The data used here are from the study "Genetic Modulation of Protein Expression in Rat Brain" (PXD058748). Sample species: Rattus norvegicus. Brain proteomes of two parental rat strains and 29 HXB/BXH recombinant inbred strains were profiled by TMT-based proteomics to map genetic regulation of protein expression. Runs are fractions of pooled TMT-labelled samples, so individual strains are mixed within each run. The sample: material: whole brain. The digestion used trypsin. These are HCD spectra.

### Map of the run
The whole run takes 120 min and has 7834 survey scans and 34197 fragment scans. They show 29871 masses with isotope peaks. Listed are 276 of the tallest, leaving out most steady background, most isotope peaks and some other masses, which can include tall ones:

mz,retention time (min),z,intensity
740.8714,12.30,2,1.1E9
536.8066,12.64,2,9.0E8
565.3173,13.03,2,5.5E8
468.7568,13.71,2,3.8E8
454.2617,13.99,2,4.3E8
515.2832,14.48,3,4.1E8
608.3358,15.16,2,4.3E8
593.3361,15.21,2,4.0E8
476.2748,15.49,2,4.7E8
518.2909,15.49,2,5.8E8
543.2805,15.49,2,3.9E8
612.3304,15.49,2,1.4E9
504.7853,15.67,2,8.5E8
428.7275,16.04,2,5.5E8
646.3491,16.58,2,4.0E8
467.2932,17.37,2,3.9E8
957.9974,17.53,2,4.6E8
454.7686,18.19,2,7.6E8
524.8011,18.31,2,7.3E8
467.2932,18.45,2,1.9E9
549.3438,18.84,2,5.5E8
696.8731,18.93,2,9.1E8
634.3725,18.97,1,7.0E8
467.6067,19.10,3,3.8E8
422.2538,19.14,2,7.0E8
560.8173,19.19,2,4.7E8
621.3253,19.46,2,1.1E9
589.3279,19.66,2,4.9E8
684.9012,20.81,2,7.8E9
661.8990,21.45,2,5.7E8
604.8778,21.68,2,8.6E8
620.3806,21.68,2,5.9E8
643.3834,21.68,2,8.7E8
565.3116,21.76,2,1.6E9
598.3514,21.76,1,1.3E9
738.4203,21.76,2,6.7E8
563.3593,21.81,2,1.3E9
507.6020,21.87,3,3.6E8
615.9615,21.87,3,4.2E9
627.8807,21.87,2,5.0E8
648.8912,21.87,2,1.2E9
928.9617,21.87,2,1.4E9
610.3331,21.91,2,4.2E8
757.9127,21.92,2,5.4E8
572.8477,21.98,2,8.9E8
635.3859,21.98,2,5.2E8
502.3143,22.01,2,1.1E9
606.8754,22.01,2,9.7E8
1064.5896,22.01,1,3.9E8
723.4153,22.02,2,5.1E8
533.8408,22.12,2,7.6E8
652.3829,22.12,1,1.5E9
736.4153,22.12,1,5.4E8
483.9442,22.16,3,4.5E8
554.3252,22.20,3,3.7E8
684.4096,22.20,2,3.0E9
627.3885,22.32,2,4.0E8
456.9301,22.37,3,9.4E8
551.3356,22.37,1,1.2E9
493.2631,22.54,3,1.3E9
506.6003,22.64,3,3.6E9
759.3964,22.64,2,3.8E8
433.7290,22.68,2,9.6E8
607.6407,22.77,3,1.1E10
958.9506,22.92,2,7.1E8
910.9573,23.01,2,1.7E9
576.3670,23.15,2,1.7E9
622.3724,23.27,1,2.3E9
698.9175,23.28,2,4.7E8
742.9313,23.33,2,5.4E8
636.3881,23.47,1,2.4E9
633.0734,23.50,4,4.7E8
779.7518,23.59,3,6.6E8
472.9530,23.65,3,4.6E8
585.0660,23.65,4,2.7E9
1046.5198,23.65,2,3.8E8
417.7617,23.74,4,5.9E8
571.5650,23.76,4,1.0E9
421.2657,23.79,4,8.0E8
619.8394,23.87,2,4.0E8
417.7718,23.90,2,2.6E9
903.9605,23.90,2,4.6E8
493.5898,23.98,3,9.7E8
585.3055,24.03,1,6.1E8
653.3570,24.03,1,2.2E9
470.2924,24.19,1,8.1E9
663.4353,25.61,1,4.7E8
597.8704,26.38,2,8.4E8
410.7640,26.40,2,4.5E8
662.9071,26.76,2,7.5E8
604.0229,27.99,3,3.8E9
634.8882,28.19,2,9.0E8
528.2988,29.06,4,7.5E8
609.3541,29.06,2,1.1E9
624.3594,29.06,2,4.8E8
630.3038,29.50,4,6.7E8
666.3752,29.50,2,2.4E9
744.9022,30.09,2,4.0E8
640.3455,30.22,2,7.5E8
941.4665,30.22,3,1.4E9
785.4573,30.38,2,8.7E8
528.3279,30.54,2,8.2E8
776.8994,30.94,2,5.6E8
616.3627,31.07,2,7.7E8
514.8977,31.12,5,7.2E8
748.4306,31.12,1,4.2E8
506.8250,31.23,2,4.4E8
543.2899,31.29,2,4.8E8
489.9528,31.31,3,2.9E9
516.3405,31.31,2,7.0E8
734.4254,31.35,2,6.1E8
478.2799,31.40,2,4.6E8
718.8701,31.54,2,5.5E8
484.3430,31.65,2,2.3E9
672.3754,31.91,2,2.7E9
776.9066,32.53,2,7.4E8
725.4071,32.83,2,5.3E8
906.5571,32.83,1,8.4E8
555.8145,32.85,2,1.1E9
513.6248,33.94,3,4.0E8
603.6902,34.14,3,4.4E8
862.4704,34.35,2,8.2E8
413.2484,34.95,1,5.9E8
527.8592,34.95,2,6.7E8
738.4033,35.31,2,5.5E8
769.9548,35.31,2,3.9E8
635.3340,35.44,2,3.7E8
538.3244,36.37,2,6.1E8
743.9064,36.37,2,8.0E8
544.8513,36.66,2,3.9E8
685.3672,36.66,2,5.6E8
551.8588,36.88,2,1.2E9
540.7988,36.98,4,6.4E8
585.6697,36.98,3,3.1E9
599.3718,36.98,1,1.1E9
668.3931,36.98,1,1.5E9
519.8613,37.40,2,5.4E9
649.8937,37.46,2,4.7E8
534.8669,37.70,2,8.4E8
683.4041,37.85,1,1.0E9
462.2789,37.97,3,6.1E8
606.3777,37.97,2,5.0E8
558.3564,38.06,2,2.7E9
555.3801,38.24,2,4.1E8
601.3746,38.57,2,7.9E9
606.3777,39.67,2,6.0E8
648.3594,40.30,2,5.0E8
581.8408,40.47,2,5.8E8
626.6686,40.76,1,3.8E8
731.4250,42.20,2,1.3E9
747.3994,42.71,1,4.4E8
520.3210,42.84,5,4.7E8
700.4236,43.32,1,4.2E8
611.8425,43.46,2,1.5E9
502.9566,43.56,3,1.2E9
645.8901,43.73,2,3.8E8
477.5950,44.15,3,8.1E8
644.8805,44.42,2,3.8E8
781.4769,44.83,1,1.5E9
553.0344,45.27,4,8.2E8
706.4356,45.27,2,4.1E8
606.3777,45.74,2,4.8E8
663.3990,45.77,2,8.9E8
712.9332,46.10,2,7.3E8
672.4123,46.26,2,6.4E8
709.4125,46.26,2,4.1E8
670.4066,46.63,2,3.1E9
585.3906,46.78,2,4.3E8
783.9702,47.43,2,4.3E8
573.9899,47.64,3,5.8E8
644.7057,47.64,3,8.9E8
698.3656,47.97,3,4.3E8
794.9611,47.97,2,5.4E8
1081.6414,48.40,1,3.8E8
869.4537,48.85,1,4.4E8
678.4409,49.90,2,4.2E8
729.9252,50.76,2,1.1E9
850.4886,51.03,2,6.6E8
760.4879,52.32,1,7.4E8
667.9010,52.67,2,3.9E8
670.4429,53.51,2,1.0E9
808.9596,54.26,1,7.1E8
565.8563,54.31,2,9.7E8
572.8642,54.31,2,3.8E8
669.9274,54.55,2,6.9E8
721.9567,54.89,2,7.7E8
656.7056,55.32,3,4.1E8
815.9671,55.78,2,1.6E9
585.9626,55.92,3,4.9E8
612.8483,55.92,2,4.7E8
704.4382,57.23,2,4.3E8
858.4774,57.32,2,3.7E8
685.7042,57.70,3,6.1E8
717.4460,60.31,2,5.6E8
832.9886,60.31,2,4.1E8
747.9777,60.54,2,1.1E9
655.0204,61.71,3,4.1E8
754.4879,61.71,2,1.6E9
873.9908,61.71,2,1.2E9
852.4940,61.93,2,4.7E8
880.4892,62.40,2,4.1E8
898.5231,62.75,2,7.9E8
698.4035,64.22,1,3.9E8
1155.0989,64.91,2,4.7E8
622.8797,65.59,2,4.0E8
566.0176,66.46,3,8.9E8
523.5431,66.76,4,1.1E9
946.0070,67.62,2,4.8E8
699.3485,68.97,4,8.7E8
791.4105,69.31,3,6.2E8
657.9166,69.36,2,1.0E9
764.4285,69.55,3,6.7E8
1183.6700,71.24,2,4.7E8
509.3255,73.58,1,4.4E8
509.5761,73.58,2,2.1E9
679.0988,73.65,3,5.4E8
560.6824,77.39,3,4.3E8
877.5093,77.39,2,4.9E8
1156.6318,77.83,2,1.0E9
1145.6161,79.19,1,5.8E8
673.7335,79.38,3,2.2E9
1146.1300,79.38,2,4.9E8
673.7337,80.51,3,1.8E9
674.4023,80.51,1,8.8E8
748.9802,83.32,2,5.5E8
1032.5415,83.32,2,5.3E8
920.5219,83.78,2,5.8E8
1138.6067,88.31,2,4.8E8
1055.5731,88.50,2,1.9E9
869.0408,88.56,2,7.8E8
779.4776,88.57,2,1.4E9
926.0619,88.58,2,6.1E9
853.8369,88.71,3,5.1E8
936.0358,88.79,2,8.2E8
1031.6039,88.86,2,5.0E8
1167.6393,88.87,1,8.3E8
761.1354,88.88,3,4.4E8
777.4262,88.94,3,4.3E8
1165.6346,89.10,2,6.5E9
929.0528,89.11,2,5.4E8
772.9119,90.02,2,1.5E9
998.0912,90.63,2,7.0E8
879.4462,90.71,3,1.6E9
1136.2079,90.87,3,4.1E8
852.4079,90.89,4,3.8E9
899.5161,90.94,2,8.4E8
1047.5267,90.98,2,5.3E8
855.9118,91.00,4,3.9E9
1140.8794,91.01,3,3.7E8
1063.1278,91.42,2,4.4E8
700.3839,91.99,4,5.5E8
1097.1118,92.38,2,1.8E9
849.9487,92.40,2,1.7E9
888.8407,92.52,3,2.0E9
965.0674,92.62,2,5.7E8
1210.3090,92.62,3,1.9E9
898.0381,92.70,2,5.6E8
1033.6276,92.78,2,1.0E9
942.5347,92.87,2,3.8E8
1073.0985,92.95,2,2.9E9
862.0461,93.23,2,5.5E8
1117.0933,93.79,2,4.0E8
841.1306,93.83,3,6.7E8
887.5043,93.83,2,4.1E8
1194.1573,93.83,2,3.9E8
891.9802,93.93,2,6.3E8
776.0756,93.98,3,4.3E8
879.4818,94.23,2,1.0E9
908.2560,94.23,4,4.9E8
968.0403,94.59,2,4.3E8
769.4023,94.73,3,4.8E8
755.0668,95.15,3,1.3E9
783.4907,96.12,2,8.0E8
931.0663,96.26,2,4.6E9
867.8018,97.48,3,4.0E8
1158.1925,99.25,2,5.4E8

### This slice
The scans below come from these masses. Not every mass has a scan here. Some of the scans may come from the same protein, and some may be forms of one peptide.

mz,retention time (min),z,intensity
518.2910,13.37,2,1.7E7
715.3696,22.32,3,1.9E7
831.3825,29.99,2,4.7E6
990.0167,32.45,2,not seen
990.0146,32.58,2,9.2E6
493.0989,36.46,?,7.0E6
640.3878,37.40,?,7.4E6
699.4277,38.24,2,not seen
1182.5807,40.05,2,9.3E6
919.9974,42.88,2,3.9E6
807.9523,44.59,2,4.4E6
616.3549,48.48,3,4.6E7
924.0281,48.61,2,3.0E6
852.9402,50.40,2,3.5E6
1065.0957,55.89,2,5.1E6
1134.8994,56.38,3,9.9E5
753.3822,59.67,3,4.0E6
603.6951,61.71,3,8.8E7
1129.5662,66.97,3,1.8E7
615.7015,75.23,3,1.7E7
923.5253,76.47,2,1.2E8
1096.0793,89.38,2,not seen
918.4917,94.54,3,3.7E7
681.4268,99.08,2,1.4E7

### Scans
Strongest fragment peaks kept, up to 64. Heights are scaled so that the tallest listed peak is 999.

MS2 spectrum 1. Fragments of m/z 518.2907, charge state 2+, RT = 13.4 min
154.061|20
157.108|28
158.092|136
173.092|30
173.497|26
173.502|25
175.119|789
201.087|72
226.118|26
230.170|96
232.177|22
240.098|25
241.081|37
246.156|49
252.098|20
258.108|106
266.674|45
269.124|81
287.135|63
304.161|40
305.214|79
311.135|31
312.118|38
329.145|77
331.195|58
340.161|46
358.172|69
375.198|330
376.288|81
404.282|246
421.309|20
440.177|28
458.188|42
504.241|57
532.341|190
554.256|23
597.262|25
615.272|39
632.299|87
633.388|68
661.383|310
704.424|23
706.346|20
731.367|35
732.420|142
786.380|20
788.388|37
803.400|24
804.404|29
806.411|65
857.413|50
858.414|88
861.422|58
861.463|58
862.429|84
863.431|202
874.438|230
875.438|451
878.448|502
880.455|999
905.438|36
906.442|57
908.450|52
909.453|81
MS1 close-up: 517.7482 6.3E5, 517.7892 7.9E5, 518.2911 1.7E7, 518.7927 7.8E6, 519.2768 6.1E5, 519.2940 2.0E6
Marked peaks: no assignments
Putative IDs: no confident match

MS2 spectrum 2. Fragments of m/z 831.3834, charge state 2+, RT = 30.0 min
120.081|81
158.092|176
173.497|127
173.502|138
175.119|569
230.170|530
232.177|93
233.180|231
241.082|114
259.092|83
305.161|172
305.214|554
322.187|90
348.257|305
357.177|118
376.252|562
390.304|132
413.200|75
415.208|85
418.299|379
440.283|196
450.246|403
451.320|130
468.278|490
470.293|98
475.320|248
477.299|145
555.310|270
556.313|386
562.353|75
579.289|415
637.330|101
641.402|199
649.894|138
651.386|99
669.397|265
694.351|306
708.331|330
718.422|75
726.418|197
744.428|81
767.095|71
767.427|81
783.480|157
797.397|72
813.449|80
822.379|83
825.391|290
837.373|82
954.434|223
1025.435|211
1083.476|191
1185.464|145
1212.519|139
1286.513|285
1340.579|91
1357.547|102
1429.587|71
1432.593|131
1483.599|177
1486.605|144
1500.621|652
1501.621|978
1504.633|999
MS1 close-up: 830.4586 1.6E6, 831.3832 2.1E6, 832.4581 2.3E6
Marked peaks: 175.119 [y1]; 376.252 [b1]; 305.214 [intact tag]; 579.289 [y4]; 450.246 [y3]; 708.331 [y5]; 694.351 [b4]; 348.257 [a1]; 825.391 [b5]; 1286.513 [y10]; 954.434 [b6]; 1025.435 [y8]; 1083.476 [b7]; 158.092 [y1-NH3]; 305.161 [y2-NH3]; 477.299 [b2]; 1185.464 [y9]; 1212.519 [b8]; 637.330 [b3]; 1340.579 [b9]; 322.187 [y2]; 822.379 [p-H2O²⁺]; 837.373 [y6]; 120.081 [Imm-F]; 797.397 [a5]
Putative IDs: {"(+304.21)-ATC(+57.02)GMEEEQFR": "99%"}

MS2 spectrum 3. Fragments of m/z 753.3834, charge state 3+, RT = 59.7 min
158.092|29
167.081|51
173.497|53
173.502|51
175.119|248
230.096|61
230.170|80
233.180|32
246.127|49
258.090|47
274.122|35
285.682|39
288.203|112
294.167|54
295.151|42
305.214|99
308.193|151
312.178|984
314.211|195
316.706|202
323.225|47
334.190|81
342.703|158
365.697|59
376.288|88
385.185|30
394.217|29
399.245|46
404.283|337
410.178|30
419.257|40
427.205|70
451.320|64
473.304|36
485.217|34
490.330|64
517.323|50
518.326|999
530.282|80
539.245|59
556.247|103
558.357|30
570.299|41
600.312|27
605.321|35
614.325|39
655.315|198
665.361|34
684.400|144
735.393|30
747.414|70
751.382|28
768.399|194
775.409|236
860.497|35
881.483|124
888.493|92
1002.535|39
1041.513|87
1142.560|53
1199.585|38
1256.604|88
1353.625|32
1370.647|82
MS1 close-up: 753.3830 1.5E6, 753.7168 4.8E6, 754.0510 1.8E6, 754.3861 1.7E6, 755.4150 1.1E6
Marked peaks: 518.326 [b2]; 312.178 [y2]; 404.283 [b1]; 175.119 [y1]; 775.409 [b4]; 655.315 [y5]; 768.399 [y6]; 881.483 [y7]; 556.247 [y4]; 305.214 [intact tag]; 888.493 [b5]; 376.288 [a1]; 1256.604 [y11]; 1041.513 [y8]; 1370.647 [y12]; 747.414 [a4]; 427.205 [y3]; 490.330 [a2]; 230.096 [int. PC(+57.02)-CO]; 294.167 [y2-H2O]; 1142.560 [y9]; 246.127 [int. C(+57.02)L-CO]; 258.090 [int. PC(+57.02)]; 295.151 [y2-NH3]; 1002.535 [b6]; 1199.585 [y10]; 274.122 [int. C(+57.02)L]; 860.497 [a5]; 485.217 [int. NPC(+57.02)L]; 1353.625 [y12-NH3]; 410.178 [y3-NH3]; 158.092 [y1-NH3]
Putative IDs: {"(+304.21)-VNPC(+57.02)LNGGTC(+57.02)LLVEDHR": "99%"}

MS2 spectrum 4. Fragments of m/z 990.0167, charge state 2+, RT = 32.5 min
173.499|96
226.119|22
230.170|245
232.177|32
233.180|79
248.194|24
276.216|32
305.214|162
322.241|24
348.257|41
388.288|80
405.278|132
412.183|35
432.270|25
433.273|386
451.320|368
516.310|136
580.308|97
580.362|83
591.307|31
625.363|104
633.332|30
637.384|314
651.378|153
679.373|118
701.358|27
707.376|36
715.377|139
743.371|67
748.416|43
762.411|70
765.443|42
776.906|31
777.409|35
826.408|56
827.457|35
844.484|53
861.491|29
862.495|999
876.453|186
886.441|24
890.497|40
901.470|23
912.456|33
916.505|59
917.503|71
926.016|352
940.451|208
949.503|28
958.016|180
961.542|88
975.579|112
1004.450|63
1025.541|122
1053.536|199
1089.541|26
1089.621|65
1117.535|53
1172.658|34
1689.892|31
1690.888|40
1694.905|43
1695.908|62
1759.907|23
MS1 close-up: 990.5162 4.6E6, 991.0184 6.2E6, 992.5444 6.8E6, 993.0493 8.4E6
Marked peaks: 862.495 [y5]; 433.273 [b1]; 451.320 [y1]; 637.384 [y3]; 940.451 [b5-CH4SO]; 1053.536 [b6-CH4SO]; 958.016 [p-CH4SO²⁺]; 305.214 [intact tag]; 715.377 [a3]; 516.310 [b2-CH4SO]; 405.278 [a1]; 679.373 [b3-CH4SO]; 975.579 [y6]; 580.308 [b2]; 580.362 [y2]; 743.371 [b3]; 1089.621 [y7]; 1004.450 [b5]; 826.408 [b4-CH4SO]; 1117.535 [b6]; 844.484 [y5-H2O]; 748.416 [y4-NH3]; 765.443 [y4]; 412.183 [int. PQGE]; 1172.658 [y8-CH4SO]; 1089.541 [a6]; 226.119 [int. PQ]
Putative IDs: {"(+304.21)-QM(+15.99)YM(+15.99)NLPQGEK(+304.21)": "99%"}

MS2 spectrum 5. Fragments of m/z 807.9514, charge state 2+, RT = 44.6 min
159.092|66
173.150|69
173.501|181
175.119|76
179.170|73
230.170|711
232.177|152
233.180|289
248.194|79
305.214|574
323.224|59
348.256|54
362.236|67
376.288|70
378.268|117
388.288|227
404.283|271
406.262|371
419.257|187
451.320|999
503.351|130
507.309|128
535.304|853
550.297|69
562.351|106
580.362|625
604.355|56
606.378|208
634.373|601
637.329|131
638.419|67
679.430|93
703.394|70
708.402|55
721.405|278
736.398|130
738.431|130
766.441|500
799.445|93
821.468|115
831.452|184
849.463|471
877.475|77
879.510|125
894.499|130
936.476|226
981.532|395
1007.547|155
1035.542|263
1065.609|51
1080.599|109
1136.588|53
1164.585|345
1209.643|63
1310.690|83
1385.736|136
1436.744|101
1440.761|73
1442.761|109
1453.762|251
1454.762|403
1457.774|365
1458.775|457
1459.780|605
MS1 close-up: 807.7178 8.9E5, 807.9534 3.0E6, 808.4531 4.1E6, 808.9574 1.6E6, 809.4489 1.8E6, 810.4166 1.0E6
Marked peaks: 451.320 [y1]; 580.362 [y2]; 305.214 [intact tag]; 1164.585 [b8]; 1035.542 [b7]; 936.476 [b6]; 419.257 [b1]; 1007.547 [a7]; 637.329 [b3]; 736.398 [b4]; 879.510 [y5]; 562.351 [y2-H2O]; 679.430 [y3]; 799.445 [p-NH3²⁺]; 550.297 [b2]; 708.402 [a4]; 1136.588 [a8]; 1065.609 [y7]
Putative IDs: {"(+304.21)-NMSVAEVEK(+304.21)": "95%"}
Likely also present: (+304.21)-TEVSQWEK(+304.21), charge 2, m/z 807.95; its peaks: 535.304 [b2]; 634.373 [b3]; 721.405 [b4]; 766.441 [y3]; 849.463 [b5]; 894.499 [y4]; 981.532 [y5]; 1080.599 [y6]; 1209.643 [y7]

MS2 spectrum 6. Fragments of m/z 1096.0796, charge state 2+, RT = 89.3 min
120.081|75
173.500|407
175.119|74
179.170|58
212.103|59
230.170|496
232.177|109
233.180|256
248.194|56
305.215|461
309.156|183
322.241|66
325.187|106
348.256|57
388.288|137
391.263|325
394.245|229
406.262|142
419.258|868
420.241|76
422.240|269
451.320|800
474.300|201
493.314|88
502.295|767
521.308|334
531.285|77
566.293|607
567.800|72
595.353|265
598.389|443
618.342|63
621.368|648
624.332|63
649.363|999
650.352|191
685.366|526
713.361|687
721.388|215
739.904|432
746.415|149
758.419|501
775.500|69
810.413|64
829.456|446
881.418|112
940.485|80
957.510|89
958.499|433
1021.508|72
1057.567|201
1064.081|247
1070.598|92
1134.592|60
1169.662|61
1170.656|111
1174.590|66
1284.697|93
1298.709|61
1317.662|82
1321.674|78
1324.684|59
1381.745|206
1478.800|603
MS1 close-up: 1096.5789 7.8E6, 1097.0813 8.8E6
Marked peaks: 649.363 [b3-CH4SO]; 419.258 [b1]; 451.320 [y1]; 502.295 [b2-CH4SO]; 713.361 [b3]; 566.293 [b2]; 1478.800 [y10]; 685.366 [a3]; 758.419 [y3]; 305.215 [intact tag]; 829.456 [y4]; 598.389 [y2]; 958.499 [y5]; 739.904 [y10²⁺]; 521.308 [int. PPNLV]; 391.263 [a1]; 422.240 [int. PPNL]; 1064.081 [p-CH4SO²⁺]; 1381.745 [y9]; 1057.567 [y6]; 650.352 [int. PPNLVE]; 309.156 [int. PPN]; 746.415 [b4-CH4SO]; 1170.656 [y7]; 325.187 [int. PNL]; 1284.697 [y8]; 1070.598 [b7-CH4SO]; 957.510 [b6-CH4SO]; 940.485 [y5-H2O]; 120.081 [Imm-F]; 1021.508 [b6]; 810.413 [b4]; 624.332 [int. PNLVEA]; 1169.662 [b8-CH4SO]; 1298.709 [b9-CH4SO]; 1134.592 [b7]; 212.103 [int. PN]
Putative IDs: {"(+304.21)-NM(+15.99)FPPNLVEAC(+57.02)FK(+304.21)": "99%"}

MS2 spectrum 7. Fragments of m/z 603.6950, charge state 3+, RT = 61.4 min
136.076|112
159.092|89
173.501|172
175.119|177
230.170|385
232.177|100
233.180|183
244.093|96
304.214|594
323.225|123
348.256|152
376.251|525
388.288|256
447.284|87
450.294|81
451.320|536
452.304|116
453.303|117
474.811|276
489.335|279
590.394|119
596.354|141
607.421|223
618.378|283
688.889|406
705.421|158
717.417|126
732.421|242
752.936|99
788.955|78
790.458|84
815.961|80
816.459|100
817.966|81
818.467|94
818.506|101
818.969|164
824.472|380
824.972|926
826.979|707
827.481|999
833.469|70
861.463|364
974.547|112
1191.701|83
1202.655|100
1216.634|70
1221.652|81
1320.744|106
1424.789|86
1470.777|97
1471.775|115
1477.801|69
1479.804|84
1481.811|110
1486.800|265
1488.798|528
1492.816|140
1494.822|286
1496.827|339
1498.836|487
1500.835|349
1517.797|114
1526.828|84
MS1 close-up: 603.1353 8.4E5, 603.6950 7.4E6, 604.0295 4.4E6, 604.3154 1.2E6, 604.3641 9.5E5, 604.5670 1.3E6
Marked peaks: 304.214 [y2²⁺]; 451.320 [y1]; 376.251 [b1]; 861.463 [b5]; 618.378 [b3]; 489.335 [b2]; 474.811 [y5²⁺]; 732.421 [b4]; 607.421 [y2]; 705.421 [y3-NH3]; 348.256 [a1]; 596.354 [y7²⁺]; 717.417 [y9²⁺]; 974.547 [b6]; 1320.744 [y8]; 818.506 [y4-NH3]; 1202.655 [b8]; 1191.701 [y7]; 833.469 [a5]
Putative IDs: {"(+304.21)-AIENELLDRK(+304.21)": "99%"}

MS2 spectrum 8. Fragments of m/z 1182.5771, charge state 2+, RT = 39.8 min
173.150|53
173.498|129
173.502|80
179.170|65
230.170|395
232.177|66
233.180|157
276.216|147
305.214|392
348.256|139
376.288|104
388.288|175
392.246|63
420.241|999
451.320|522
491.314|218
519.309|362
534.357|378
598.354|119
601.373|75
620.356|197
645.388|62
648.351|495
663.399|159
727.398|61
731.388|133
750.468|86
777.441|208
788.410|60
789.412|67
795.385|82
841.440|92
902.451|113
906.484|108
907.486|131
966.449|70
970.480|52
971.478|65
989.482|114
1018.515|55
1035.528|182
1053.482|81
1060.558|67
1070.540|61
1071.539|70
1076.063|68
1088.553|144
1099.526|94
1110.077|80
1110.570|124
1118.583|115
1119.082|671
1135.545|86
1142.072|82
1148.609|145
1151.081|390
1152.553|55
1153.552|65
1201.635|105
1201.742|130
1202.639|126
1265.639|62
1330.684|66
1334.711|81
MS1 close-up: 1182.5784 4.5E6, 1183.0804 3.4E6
Marked peaks: 420.241 [b1]; 451.320 [y1]; 648.351 [b3]; 305.214 [intact tag]; 534.357 [y2-CH4SO]; 519.309 [b2]; 491.314 [a2]; 777.441 [y4-CH4SO]; 620.356 [a3]; 1035.528 [y6-CH4SO]; 663.399 [y3-CH4SO]; 1148.609 [y7-CH4SO]; 1088.553 [b8-CH4SO]; 731.388 [b4-CH4SO]; 1202.639 [b9-CH4SO isotope]; 598.354 [y2]; 989.482 [b7-CH4SO]; 902.451 [b6-CH4SO]; 906.484 [y5-CH4SO]; 1201.635 [b9-CH4SO]; 1099.526 [y6]; 841.440 [y4]; 795.385 [b4]; 1053.482 [b7]; 1334.711 [y9-CH4SO]; 966.449 [b6]; 1330.684 [b10-CH4SO]; 1153.552 [b8 isotope]; 392.246 [a1]; 1265.639 [b9]; 727.398 [y3]; 788.410 [b5-CH4SO]; 1152.553 [b8]; 970.480 [y5]
Putative IDs: {"(+304.21)-DVEM(+15.99)GNSVIEENEM(+15.99)K(+304.21)": "99%"}

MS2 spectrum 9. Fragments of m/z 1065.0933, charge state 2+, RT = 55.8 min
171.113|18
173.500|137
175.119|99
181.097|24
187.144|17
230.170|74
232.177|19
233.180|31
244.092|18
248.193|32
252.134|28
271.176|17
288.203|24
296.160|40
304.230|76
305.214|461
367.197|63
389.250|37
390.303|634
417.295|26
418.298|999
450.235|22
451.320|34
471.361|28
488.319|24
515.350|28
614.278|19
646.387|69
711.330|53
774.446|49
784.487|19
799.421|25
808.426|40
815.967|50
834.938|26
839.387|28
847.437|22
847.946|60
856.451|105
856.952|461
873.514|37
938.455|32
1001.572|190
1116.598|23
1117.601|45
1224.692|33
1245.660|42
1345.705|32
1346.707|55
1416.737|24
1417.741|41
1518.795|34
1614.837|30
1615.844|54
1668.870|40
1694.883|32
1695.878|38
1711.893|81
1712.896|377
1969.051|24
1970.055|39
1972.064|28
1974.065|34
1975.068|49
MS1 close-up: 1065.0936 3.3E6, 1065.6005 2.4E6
Marked peaks: 418.298 [b1]; 390.303 [a1]; 305.214 [intact tag]; 1001.572 [y9]; 856.451 [y16²⁺]; 175.119 [y1]; 1711.893 [y16]; 646.387 [y6]; 367.197 [int. PPTA]; 847.946 [y16-NH3²⁺]; 1615.844 [y15 isotope]; 774.446 [y7]; 296.160 [int. PPT]; 1695.878 [y16-NH3 isotope]; 873.514 [y8]; 389.250 [y3]; 1345.705 [y12]; 1694.883 [y16-NH3]; 1614.837 [y15]; 515.350 [b2]; 488.319 [y4]; 288.203 [y2]; 1416.737 [y13]; 1116.598 [y10]; 614.278 [int. PTATQD]; 784.487 [b5]; 244.092 [int. QD]; 271.176 [y2-NH3]
Putative IDs: {"(+304.21)-LPPTATQDQVQGTVTIR": "99%"}

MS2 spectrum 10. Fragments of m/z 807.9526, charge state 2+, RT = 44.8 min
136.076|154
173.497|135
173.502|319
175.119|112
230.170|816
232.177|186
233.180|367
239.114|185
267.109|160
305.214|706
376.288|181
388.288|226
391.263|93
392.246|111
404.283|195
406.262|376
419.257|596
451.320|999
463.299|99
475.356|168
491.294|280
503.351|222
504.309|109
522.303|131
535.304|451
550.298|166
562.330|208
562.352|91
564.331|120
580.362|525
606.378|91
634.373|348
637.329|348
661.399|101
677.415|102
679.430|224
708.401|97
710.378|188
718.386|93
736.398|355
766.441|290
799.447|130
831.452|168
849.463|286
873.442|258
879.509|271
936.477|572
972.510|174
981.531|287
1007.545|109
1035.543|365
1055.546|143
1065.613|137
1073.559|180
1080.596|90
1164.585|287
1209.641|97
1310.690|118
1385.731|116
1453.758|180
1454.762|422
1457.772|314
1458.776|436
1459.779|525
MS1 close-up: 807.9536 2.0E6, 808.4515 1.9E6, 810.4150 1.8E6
Same precursor as scan 5 and at about the same time. Recurring here: that scan's b6, b7, b8, y1, y2, y3, y5 and y7.
Marked peaks: 451.320 [y1]; 305.214 [intact tag]; 419.257 [b1]; 936.477 [b6]; 580.362 [y2]; 1035.543 [b7]; 736.398 [b4]; 637.329 [b3]; 1164.585 [b8]; 879.509 [y5]; 679.430 [y3]; 550.298 [b2]; 1065.613 [y7]; 522.303 [a2]; 799.447 [p-NH3²⁺]; 1007.545 [a7]; 708.401 [a4]; 391.263 [a1]; 718.386 [b4-H2O]; 562.352 [y2-H2O]
Putative IDs: {"(+304.21)-NMSVAEVEK(+304.21)": "99%"}

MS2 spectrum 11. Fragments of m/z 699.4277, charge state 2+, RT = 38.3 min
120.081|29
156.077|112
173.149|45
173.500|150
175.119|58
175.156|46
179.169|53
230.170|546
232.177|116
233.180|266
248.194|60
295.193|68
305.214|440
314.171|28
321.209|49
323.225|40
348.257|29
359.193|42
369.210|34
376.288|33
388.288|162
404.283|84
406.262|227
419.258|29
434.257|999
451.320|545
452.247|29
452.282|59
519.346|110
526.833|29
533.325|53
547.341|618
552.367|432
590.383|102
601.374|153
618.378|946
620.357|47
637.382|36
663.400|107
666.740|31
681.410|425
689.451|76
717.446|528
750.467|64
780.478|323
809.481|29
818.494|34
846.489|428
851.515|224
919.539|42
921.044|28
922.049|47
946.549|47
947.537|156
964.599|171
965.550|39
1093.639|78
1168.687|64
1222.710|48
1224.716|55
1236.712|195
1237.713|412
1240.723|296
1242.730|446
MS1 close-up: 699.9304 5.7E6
Marked peaks: 434.257 [b1]; 618.378 [b3]; 547.341 [b2]; 451.320 [y1]; 717.446 [b4]; 305.214 [intact tag]; 552.367 [y2]; 846.489 [b5]; 681.410 [y3]; 780.478 [y4]; 406.262 [a1]; 851.515 [y5]; 964.599 [y6]; 947.537 [b6]; 519.346 [a2]; 663.400 [y3-H2O]; 590.383 [a3]; 689.451 [a4]; 919.539 [a6]; 818.494 [a5]
Putative IDs: {"(+304.21)-ELAVETK(+304.21)": "99%"}

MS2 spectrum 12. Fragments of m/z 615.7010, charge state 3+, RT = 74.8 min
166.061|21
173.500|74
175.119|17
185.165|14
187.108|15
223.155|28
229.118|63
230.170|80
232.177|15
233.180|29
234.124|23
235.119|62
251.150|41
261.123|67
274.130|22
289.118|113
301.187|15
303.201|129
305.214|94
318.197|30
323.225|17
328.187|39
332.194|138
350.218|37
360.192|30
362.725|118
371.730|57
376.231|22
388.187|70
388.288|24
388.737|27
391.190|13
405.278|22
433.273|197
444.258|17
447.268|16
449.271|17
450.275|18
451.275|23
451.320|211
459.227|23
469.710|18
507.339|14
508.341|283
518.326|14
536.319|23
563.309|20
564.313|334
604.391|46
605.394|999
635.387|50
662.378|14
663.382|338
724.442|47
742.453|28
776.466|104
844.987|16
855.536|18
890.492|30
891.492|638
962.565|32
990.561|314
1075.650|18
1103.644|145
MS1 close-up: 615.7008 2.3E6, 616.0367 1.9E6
Marked peaks: 605.394 [y3]; 891.492 [b5]; 663.382 [b3]; 564.313 [b2]; 990.561 [b6]; 508.341 [y2]; 451.320 [y1]; 433.273 [b1]; 1103.644 [b7]; 303.201 [y3²⁺]; 776.466 [b4]; 305.214 [intact tag]; 229.118 [int. ID]; 235.119 [int. HP]; 371.730 [y4²⁺]; 635.387 [a3]; 724.442 [y4-H2O]; 251.150 [int. LH]; 328.187 [int. VID]; 350.218 [int. VLH]; 962.565 [a6]; 223.155 [int. LH-CO]; 742.453 [y4]; 536.319 [a2]; 459.227 [int. MVID]; 405.278 [a1]; 1075.650 [a7]; 855.536 [y5]; 447.268 [int. VLHP]
Putative IDs: {"(+304.21)-QMVIDVLHPGK(+304.21)": "99%"}

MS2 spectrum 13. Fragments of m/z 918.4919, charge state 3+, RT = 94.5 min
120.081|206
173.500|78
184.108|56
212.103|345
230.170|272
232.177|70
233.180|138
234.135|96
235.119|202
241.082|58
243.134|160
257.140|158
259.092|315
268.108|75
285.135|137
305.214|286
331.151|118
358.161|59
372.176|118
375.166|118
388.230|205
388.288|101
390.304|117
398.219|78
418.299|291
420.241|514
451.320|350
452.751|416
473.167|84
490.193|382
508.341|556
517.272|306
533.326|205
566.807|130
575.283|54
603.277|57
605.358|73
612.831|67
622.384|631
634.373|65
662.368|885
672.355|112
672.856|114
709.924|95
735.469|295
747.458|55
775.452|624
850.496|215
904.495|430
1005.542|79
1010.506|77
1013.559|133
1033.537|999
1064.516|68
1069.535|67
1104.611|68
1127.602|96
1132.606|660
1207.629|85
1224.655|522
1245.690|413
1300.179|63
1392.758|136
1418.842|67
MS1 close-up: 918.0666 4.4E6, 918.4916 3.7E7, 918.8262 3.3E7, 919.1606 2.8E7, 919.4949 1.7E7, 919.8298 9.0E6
Marked peaks: 1033.537 [b6]; 662.368 [b3]; 1132.606 [b7]; 622.384 [y3]; 775.452 [b4]; 508.341 [y2]; 1224.655 [y8]; 420.241 [b1]; 904.495 [b5]; 1245.690 [b8]; 490.193 [int. PNYD]; 451.320 [y1]; 212.103 [int. PN]; 259.092 [int. EE]; 735.469 [y4]; 305.214 [intact tag]; 850.496 [y5]; 120.081 [Imm-F]; 533.326 [b2]; 235.119 [int. HP]; 243.134 [int. LE]; 257.140 [int. FH-CO]; 285.135 [int. FH]; 1392.758 [b9]; 1013.559 [y6]; 375.166 [int. PNY]; 372.176 [int. EIE]; 672.856 [y9-H2O²⁺ isotope]; 672.355 [y9-H2O²⁺]; 1127.602 [y7]; 1207.629 [y8-NH3]; 1005.542 [a6]; 398.219 [int. LFH]; 605.358 [y3-NH3]; 1104.611 [a7]; 612.831 [y8²⁺]; 634.373 [a3]; 358.161 [int. EEV]; 241.082 [int. EE-H2O]; 603.277 [int. PNYDI]; 184.108 [int. PN-CO]; 747.458 [a4]
Putative IDs: {"(+304.21)-DLEIEEVLFHPNYDINGK(+304.21)": "99%"}

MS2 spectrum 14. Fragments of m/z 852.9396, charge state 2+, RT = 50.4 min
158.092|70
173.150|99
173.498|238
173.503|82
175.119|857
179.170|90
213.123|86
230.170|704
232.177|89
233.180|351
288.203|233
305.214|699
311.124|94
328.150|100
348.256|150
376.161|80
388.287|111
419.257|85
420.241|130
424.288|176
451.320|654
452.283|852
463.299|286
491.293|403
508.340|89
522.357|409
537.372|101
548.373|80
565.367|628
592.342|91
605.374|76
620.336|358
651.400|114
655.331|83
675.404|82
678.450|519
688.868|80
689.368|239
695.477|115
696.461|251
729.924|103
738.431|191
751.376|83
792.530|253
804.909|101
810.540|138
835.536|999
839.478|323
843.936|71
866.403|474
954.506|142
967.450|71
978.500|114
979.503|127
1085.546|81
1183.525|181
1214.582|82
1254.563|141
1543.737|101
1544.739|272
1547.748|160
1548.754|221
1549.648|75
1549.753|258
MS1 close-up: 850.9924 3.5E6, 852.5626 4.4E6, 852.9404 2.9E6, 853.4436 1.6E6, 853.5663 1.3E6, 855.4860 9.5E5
Marked peaks: 305.214 [intact tag]; 451.320 [y1]; 866.403 [b4]; 522.357 [y2]; 491.293 [b1]; 620.336 [b2]; 839.478 [y5]; 463.299 [a1]; 738.431 [y4]; 1183.525 [b7]; 954.506 [y6]; 1254.563 [b8]; 420.241 [y5²⁺]; 651.400 [y3]; 592.342 [a2]; 751.376 [b3]; 1214.582 [y8]; 1085.546 [y7]; 967.450 [b5]; 843.936 [p-H2O²⁺]
Putative IDs: {"(+304.21)-WEMDTSEAK(+304.21)": "99%"}

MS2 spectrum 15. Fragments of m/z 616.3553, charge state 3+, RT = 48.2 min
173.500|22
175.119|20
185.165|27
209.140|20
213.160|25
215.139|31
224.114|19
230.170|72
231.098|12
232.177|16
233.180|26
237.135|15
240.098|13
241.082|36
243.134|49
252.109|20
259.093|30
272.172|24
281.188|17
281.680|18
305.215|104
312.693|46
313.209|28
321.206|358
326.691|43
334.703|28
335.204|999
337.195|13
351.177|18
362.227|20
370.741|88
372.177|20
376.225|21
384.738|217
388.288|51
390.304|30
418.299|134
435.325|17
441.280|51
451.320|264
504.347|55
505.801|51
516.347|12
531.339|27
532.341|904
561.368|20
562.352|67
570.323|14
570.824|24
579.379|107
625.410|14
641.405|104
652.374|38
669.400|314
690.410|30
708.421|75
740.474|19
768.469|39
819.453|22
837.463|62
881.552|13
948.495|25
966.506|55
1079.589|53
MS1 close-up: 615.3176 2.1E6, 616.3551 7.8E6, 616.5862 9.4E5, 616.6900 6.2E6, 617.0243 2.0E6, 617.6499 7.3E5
Marked peaks: 335.204 [b3²⁺]; 532.341 [b2]; 669.400 [b3]; 451.320 [y1]; 384.738 [b4²⁺]; 418.299 [b1]; 579.379 [y2]; 305.215 [intact tag]; 641.405 [a3]; 708.421 [y3]; 562.352 [y2-NH3]; 837.463 [y4]; 504.347 [a2]; 966.506 [y5]; 1079.589 [y6]; 505.801 [b6²⁺]; 441.280 [b5²⁺]; 243.134 [int. LE]; 326.691 [b3-NH3²⁺]; 768.469 [b4]; 652.374 [b3-NH3]; 241.082 [int. EE-H2O]; 215.139 [int. LE-CO]; 259.093 [int. EE]; 690.410 [y3-H2O]; 390.304 [a1]; 185.165 [int. VL-CO]; 213.160 [int. VL]; 948.495 [y5-H2O]; 819.453 [y4-H2O]; 376.225 [b4-NH3²⁺]; 561.368 [y2-H2O]; 209.140 [int. HV-CO]; 252.109 [int. NH]; 372.177 [int. LEE]; 224.114 [int. NH-CO]; 740.474 [a4]; 351.177 [int. NHV]; 281.680 [y2-NH3²⁺]; 237.135 [int. HV]; 570.323 [b7²⁺]; 881.552 [b5]; 231.098 [int. EE-CO]
Putative IDs: {"(+304.21)-LNHVLEEEQK(+304.21)": "99%"}

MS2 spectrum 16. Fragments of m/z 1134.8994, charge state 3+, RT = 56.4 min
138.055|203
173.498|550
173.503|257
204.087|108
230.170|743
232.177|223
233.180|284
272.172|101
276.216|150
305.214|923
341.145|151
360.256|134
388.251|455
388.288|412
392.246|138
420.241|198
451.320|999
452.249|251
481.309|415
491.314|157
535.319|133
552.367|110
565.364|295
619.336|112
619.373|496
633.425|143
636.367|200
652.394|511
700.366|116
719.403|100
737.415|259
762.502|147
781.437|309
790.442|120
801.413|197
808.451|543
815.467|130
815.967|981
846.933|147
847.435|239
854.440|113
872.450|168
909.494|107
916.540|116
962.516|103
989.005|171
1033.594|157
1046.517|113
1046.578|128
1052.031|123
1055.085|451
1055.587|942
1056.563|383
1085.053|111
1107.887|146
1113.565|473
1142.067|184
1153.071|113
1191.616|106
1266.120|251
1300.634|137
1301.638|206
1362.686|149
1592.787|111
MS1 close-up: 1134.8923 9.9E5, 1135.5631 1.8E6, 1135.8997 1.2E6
Marked peaks: 451.320 [y1]; 305.214 [intact tag]; 808.451 [b5-CH4SO]; 652.394 [y3]; 1113.565 [p-CH4SO³⁺]; 1056.563 [y6]; 781.437 [y4]; 565.364 [y2]; 737.415 [b4-CH4SO]; 452.249 [b1]; 1266.120 [y16²⁺]; 1301.638 [y17²⁺]; 636.367 [b3-CH4SO]; 801.413 [b4]; 989.005 [y11²⁺]; 872.450 [b5]; 341.145 [int. PEN]; 1362.686 [b10-CH4SO]; 1300.634 [y8]; 535.319 [b2-CH4SO]; 1052.031 [b13²⁺]; 700.366 [b3]; 854.440 [b5-H2O]; 1046.517 [y12²⁺]; 1153.071 [y14²⁺]; 909.494 [y5]
Putative IDs: {"(+304.21)-M(+15.99)FTTAPENVDK(+304.21)EDEDFQESNK(+304.21)": "99%"}

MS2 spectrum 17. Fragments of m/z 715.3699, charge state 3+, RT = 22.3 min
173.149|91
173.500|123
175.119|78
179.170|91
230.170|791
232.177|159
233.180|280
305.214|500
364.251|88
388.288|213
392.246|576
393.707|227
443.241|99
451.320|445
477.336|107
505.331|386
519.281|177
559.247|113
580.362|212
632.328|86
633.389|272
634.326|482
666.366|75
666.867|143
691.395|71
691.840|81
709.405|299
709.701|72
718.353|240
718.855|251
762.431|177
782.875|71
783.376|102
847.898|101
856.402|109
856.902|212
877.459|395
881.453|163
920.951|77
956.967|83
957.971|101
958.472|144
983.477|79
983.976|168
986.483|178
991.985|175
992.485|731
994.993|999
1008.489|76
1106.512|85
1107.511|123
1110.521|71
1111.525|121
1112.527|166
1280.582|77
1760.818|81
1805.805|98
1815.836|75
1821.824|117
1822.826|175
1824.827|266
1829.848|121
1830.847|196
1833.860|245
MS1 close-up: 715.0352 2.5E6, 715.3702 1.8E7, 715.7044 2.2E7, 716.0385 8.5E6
Marked peaks: 392.246 [b1]; 305.214 [intact tag]; 634.326 [y8²⁺]; 451.320 [y1]; 877.459 [b5]; 505.331 [b2]; 709.405 [y3]; 633.389 [b3]; 718.855 [b10²⁺ isotope]; 718.353 [b10²⁺]; 580.362 [y2]; 519.281 [y6²⁺]; 762.431 [b4]; 881.453 [y5]; 477.336 [a2]; 783.376 [b11²⁺ isotope]; 364.251 [a1]; 632.328 [b8²⁺]; 691.840 [y9²⁺]; 709.701 [p-NH3³⁺]; 782.875 [b11²⁺]; 691.395 [y3-H2O]
Putative IDs: {"(+304.21)-SIQEDTERGDEEK(+304.21)": "99%"}

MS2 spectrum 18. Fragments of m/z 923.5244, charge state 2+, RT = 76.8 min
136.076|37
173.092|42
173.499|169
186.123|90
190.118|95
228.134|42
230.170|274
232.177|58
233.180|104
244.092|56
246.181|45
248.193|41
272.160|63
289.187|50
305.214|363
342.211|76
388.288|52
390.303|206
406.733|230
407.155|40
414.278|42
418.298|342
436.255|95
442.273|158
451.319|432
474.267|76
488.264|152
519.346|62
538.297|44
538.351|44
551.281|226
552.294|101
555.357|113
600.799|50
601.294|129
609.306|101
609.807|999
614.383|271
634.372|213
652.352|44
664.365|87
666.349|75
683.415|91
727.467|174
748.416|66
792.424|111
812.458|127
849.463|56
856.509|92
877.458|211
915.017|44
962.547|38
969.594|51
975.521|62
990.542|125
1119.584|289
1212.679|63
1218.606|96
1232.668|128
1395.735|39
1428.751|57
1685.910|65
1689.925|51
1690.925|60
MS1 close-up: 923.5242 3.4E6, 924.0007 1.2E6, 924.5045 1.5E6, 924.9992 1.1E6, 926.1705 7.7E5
Marked peaks: 451.319 [y1]; 305.214 [intact tag]; 418.298 [b1]; 1119.584 [b7]; 614.383 [y2]; 634.372 [b3]; 877.458 [b5]; 390.303 [a1]; 727.467 [y3]; 1232.668 [b8]; 990.542 [b6]; 856.509 [y4]; 748.416 [b4]; 1212.679 [y7]; 519.346 [b2]; 1428.751 [y9]; 849.463 [a5]; 969.594 [y5]; 915.017 [p-NH3²⁺]; 1395.735 [b9]; 962.547 [a6]; 136.076 [Imm-Y]
Putative IDs: {"(+304.21)-ITDNELELYK(+304.21)": "99%"}

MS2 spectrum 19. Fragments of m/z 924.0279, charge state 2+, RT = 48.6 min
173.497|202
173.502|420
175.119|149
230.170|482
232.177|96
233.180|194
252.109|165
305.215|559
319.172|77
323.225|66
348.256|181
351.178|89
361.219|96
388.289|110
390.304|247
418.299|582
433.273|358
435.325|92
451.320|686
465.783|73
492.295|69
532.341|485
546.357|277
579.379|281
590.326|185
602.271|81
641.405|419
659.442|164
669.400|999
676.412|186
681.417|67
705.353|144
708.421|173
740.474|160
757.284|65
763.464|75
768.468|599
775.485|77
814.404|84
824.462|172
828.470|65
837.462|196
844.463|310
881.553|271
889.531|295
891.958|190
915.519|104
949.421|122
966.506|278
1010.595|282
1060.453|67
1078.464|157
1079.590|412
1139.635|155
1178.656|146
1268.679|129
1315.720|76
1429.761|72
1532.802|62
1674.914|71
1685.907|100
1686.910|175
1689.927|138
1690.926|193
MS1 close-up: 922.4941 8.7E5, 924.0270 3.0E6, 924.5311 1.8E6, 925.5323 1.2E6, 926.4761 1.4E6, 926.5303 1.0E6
Same neutral mass as scan 15, in a different charge state and at about the same time. Shared peaks include that scan's b4, b5, y1, y2, y3, y4, y5 and y6.
Marked peaks: 669.400 [b3]; 451.320 [y1]; 768.468 [b4]; 418.299 [b1]; 305.215 [intact tag]; 532.341 [b2]; 641.405 [a3]; 1079.590 [y6]; 1010.595 [b6]; 579.379 [y2]; 966.506 [y5]; 881.553 [b5]; 390.304 [a1]; 837.462 [y4]; 708.421 [y3]; 252.109 [int. NH]; 740.474 [a4]; 1139.635 [b7]; 1178.656 [y7]; 1268.679 [b8]; 915.519 [p-NH3²⁺]; 351.178 [int. NHV]; 1315.720 [y8]; 1429.761 [y9]
Putative IDs: {"(+304.21)-LNHVLEEEQK(+304.21)": "99%"}

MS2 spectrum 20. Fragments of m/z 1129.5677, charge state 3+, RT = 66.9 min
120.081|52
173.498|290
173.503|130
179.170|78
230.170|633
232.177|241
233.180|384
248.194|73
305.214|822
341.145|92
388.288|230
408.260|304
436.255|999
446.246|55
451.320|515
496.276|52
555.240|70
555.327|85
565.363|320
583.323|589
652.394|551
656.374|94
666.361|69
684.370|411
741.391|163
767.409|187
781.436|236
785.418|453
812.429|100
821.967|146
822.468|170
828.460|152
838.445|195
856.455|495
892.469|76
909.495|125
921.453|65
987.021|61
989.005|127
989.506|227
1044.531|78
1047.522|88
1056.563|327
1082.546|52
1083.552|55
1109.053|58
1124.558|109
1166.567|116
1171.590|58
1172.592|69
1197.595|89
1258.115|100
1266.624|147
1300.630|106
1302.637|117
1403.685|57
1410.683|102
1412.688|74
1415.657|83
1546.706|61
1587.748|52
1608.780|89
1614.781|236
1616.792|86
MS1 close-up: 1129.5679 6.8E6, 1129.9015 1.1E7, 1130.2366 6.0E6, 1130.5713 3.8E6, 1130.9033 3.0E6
Relative to scan 16, this peptide measures about 16.00 Da lighter. Shared peaks include scan 16's y1, y2, y3, y4, y5, y6, y8 and y11²⁺. Shifted by that mass: scan 16's b1 to 436.255, b3 to 684.370, b4 to 785.418, b5 to 856.455.
Marked peaks: 436.255 [b1]; 305.214 [intact tag]; 583.323 [b2]; 652.394 [y3]; 451.320 [y1]; 856.455 [b5]; 785.418 [b4]; 684.370 [b3]; 1056.563 [y6]; 565.363 [y2]; 408.260 [a1]; 781.436 [y4]; 989.506 [y11²⁺ isotope]; 838.445 [b5-H2O]; 767.409 [b4-H2O]; 828.460 [a5]; 989.005 [y11²⁺]; 909.495 [y5]; 1300.630 [y8]; 1410.683 [b10]; 656.374 [a3]; 341.145 [int. PEN]; 555.327 [a2]; 1415.657 [y9]; 892.469 [y5-NH3]; 555.240 [int. PENVD]; 666.361 [b3-H2O]; 1172.592 [y7 isotope]; 1171.590 [y7]; 1083.552 [b7 isotope]; 446.246 [y5-H2O²⁺]; 1082.546 [b7]; 120.081 [Imm-F]
Putative IDs: {"(+304.21)-MFTTAPENVDK(+304.21)EDEDFQESNK(+304.21)": "99%"}

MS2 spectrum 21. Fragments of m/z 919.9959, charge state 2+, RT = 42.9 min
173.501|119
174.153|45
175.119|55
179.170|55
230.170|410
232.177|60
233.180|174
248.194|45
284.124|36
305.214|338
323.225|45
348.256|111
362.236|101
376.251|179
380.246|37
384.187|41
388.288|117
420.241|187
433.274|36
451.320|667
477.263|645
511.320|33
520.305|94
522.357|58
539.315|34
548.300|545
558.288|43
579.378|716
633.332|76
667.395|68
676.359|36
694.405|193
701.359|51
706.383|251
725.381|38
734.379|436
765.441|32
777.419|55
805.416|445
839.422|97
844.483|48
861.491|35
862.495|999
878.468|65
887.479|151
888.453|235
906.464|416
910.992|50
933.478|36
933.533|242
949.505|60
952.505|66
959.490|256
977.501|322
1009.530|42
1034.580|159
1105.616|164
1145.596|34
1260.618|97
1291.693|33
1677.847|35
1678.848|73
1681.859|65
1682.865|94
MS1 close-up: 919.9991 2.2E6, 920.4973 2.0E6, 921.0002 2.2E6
Marked peaks: 862.495 [y6]; 579.378 [y3]; 451.320 [y1]; 477.263 [b2]; 548.300 [b3]; 805.416 [b5]; 734.379 [b4]; 906.464 [b6]; 305.214 [intact tag]; 977.501 [b7]; 959.490 [b7-H2O]; 706.383 [a4]; 933.533 [y7]; 888.453 [b6-H2O]; 694.405 [y4]; 1105.616 [y9]; 1034.580 [y8]; 362.236 [b1]; 1260.618 [b10]; 520.305 [a3]; 878.468 [a6]; 949.505 [a7]; 522.357 [y2]; 777.419 [a5]; 910.992 [p-H2O²⁺]; 844.483 [y6-H2O]; 284.124 [int. PAD]; 1145.596 [b9]; 1291.693 [y10]; 765.441 [y5]
Putative IDs: {"(+304.21)-GDAWATAPADGAK(+304.21)": "99%"}

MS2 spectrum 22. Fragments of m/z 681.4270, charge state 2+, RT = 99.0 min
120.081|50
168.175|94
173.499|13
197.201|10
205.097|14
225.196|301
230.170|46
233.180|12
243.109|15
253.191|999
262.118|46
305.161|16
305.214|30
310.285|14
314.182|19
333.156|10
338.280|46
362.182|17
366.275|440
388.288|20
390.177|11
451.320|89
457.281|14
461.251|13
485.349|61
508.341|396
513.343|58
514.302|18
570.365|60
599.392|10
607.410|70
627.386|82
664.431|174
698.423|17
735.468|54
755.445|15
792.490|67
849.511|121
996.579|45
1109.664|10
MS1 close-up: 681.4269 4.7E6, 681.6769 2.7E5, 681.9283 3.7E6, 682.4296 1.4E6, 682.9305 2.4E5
Marked peaks: 664.431 [y3]; 451.320 [y1]; 607.410 [y2]; 792.490 [y4]; 570.365 [b3]; 305.214 [intact tag]; 698.423 [b4]; 755.445 [b5]
Putative IDs: {"(+304.21)-APPQGRK(+304.21)": "40%"}

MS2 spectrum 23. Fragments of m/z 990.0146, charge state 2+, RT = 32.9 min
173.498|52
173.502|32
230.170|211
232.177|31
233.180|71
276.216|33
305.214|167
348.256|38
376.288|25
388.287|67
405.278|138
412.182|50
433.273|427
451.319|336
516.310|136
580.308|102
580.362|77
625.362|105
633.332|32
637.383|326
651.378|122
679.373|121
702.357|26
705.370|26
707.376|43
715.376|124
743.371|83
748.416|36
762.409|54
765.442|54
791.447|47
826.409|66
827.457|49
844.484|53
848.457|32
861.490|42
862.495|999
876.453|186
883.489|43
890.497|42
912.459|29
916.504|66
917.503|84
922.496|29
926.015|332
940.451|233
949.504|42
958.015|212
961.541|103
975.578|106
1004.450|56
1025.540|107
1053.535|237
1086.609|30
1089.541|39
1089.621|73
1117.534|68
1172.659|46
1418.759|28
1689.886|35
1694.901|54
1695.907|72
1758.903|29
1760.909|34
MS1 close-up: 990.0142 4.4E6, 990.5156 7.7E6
The same precursor as scan 4 and at about the same time. Shared peaks include scan 4's b6, y1, y2, y3, y4, y5, y6 and y7.
Marked peaks: 862.495 [y5]; 433.273 [b1]; 451.319 [y1]; 637.383 [y3]; 1053.535 [b6-CH4SO]; 940.451 [b5-CH4SO]; 958.015 [p-CH4SO²⁺]; 305.214 [intact tag]; 405.278 [a1]; 516.310 [b2-CH4SO]; 715.376 [a3]; 679.373 [b3-CH4SO]; 975.578 [y6]; 580.308 [b2]; 743.371 [b3]; 580.362 [y2]; 1089.621 [y7]; 1117.534 [b6]; 826.409 [b4-CH4SO]; 1004.450 [b5]; 765.442 [y4]; 844.484 [y5-H2O]; 412.182 [int. PQGE]; 1172.659 [y8-CH4SO]; 1089.541 [a6]; 748.416 [y4-NH3]
Putative IDs: {"(+304.21)-QM(+15.99)YM(+15.99)NLPQGEK(+304.21)": "99%"}

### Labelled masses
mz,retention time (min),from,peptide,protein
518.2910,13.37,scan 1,unassigned,-
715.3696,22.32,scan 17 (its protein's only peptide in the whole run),(+304.21)-SIQEDTERGDEEK(+304.21),Ehbp1 (rests on one peptide)
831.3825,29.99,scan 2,(+304.21)-ATC(+57.02)GMEEEQFR,Dock3
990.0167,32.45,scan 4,(+304.21)-QM(+15.99)YM(+15.99)NLPQGEK(+304.21),Glul
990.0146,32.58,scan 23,(+304.21)-QM(+15.99)YM(+15.99)NLPQGEK(+304.21),Glul
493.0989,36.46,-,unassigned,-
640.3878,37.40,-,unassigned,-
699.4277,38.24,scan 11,(+304.21)-ELAVETK(+304.21),Nsf
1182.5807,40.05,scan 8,(+304.21)-DVEM(+15.99)GNSVIEENEM(+15.99)K(+304.21),Slc1a3
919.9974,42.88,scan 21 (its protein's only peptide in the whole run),(+304.21)-GDAWATAPADGAK(+304.21),Sorcs3 (rests on one peptide)
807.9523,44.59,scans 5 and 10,(+304.21)-NMSVAEVEK(+304.21),Mtr
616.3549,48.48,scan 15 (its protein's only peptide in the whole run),(+304.21)-LNHVLEEEQK(+304.21),Coq9 (rests on one peptide)
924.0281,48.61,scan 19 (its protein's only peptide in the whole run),(+304.21)-LNHVLEEEQK(+304.21),Coq9 (rests on one peptide)
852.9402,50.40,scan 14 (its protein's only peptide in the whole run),(+304.21)-WEMDTSEAK(+304.21),Ylpm1 (rests on one peptide)
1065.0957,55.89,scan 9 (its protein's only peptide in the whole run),(+304.21)-LPPTATQDQVQGTVTIR,Igsf11 (rests on one peptide)
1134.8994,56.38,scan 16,(+304.21)-M(+15.99)FTTAPENVDK(+304.21)EDEDFQESNK(+304.21),Cp
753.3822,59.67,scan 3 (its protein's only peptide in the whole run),(+304.21)-VNPC(+57.02)LNGGTC(+57.02)LLVEDHR,F12 (rests on one peptide)
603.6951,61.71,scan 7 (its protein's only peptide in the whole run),(+304.21)-AIENELLDRK(+304.21),Gss (rests on one peptide)
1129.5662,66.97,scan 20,(+304.21)-MFTTAPENVDK(+304.21)EDEDFQESNK(+304.21),Cp
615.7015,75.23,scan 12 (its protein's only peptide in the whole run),(+304.21)-QMVIDVLHPGK(+304.21),Rps24 (rests on one peptide)
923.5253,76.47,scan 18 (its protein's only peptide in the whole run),(+304.21)-ITDNELELYK(+304.21),Slc12a2 (rests on one peptide)
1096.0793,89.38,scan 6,(+304.21)-NM(+15.99)FPPNLVEAC(+57.02)FK(+304.21),Slc1a3 (or a close relative)
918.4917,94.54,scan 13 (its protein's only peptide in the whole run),(+304.21)-DLEIEEVLFHPNYDINGK(+304.21),Complement C2 (Q7TP05) (rests on one peptide)
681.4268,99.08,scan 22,(+304.21)-APPQGRK(+304.21) (only a guess),"Nsf, if the peptide is right"

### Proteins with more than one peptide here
- Scans 6 and 8: 2 peptides of Excitatory amino acid transporter 1 (Slc1a3, P24942). These scans cover residues 176-188 and 506-520 of its 543 residues. 1 of the peptides could also come from a close relative.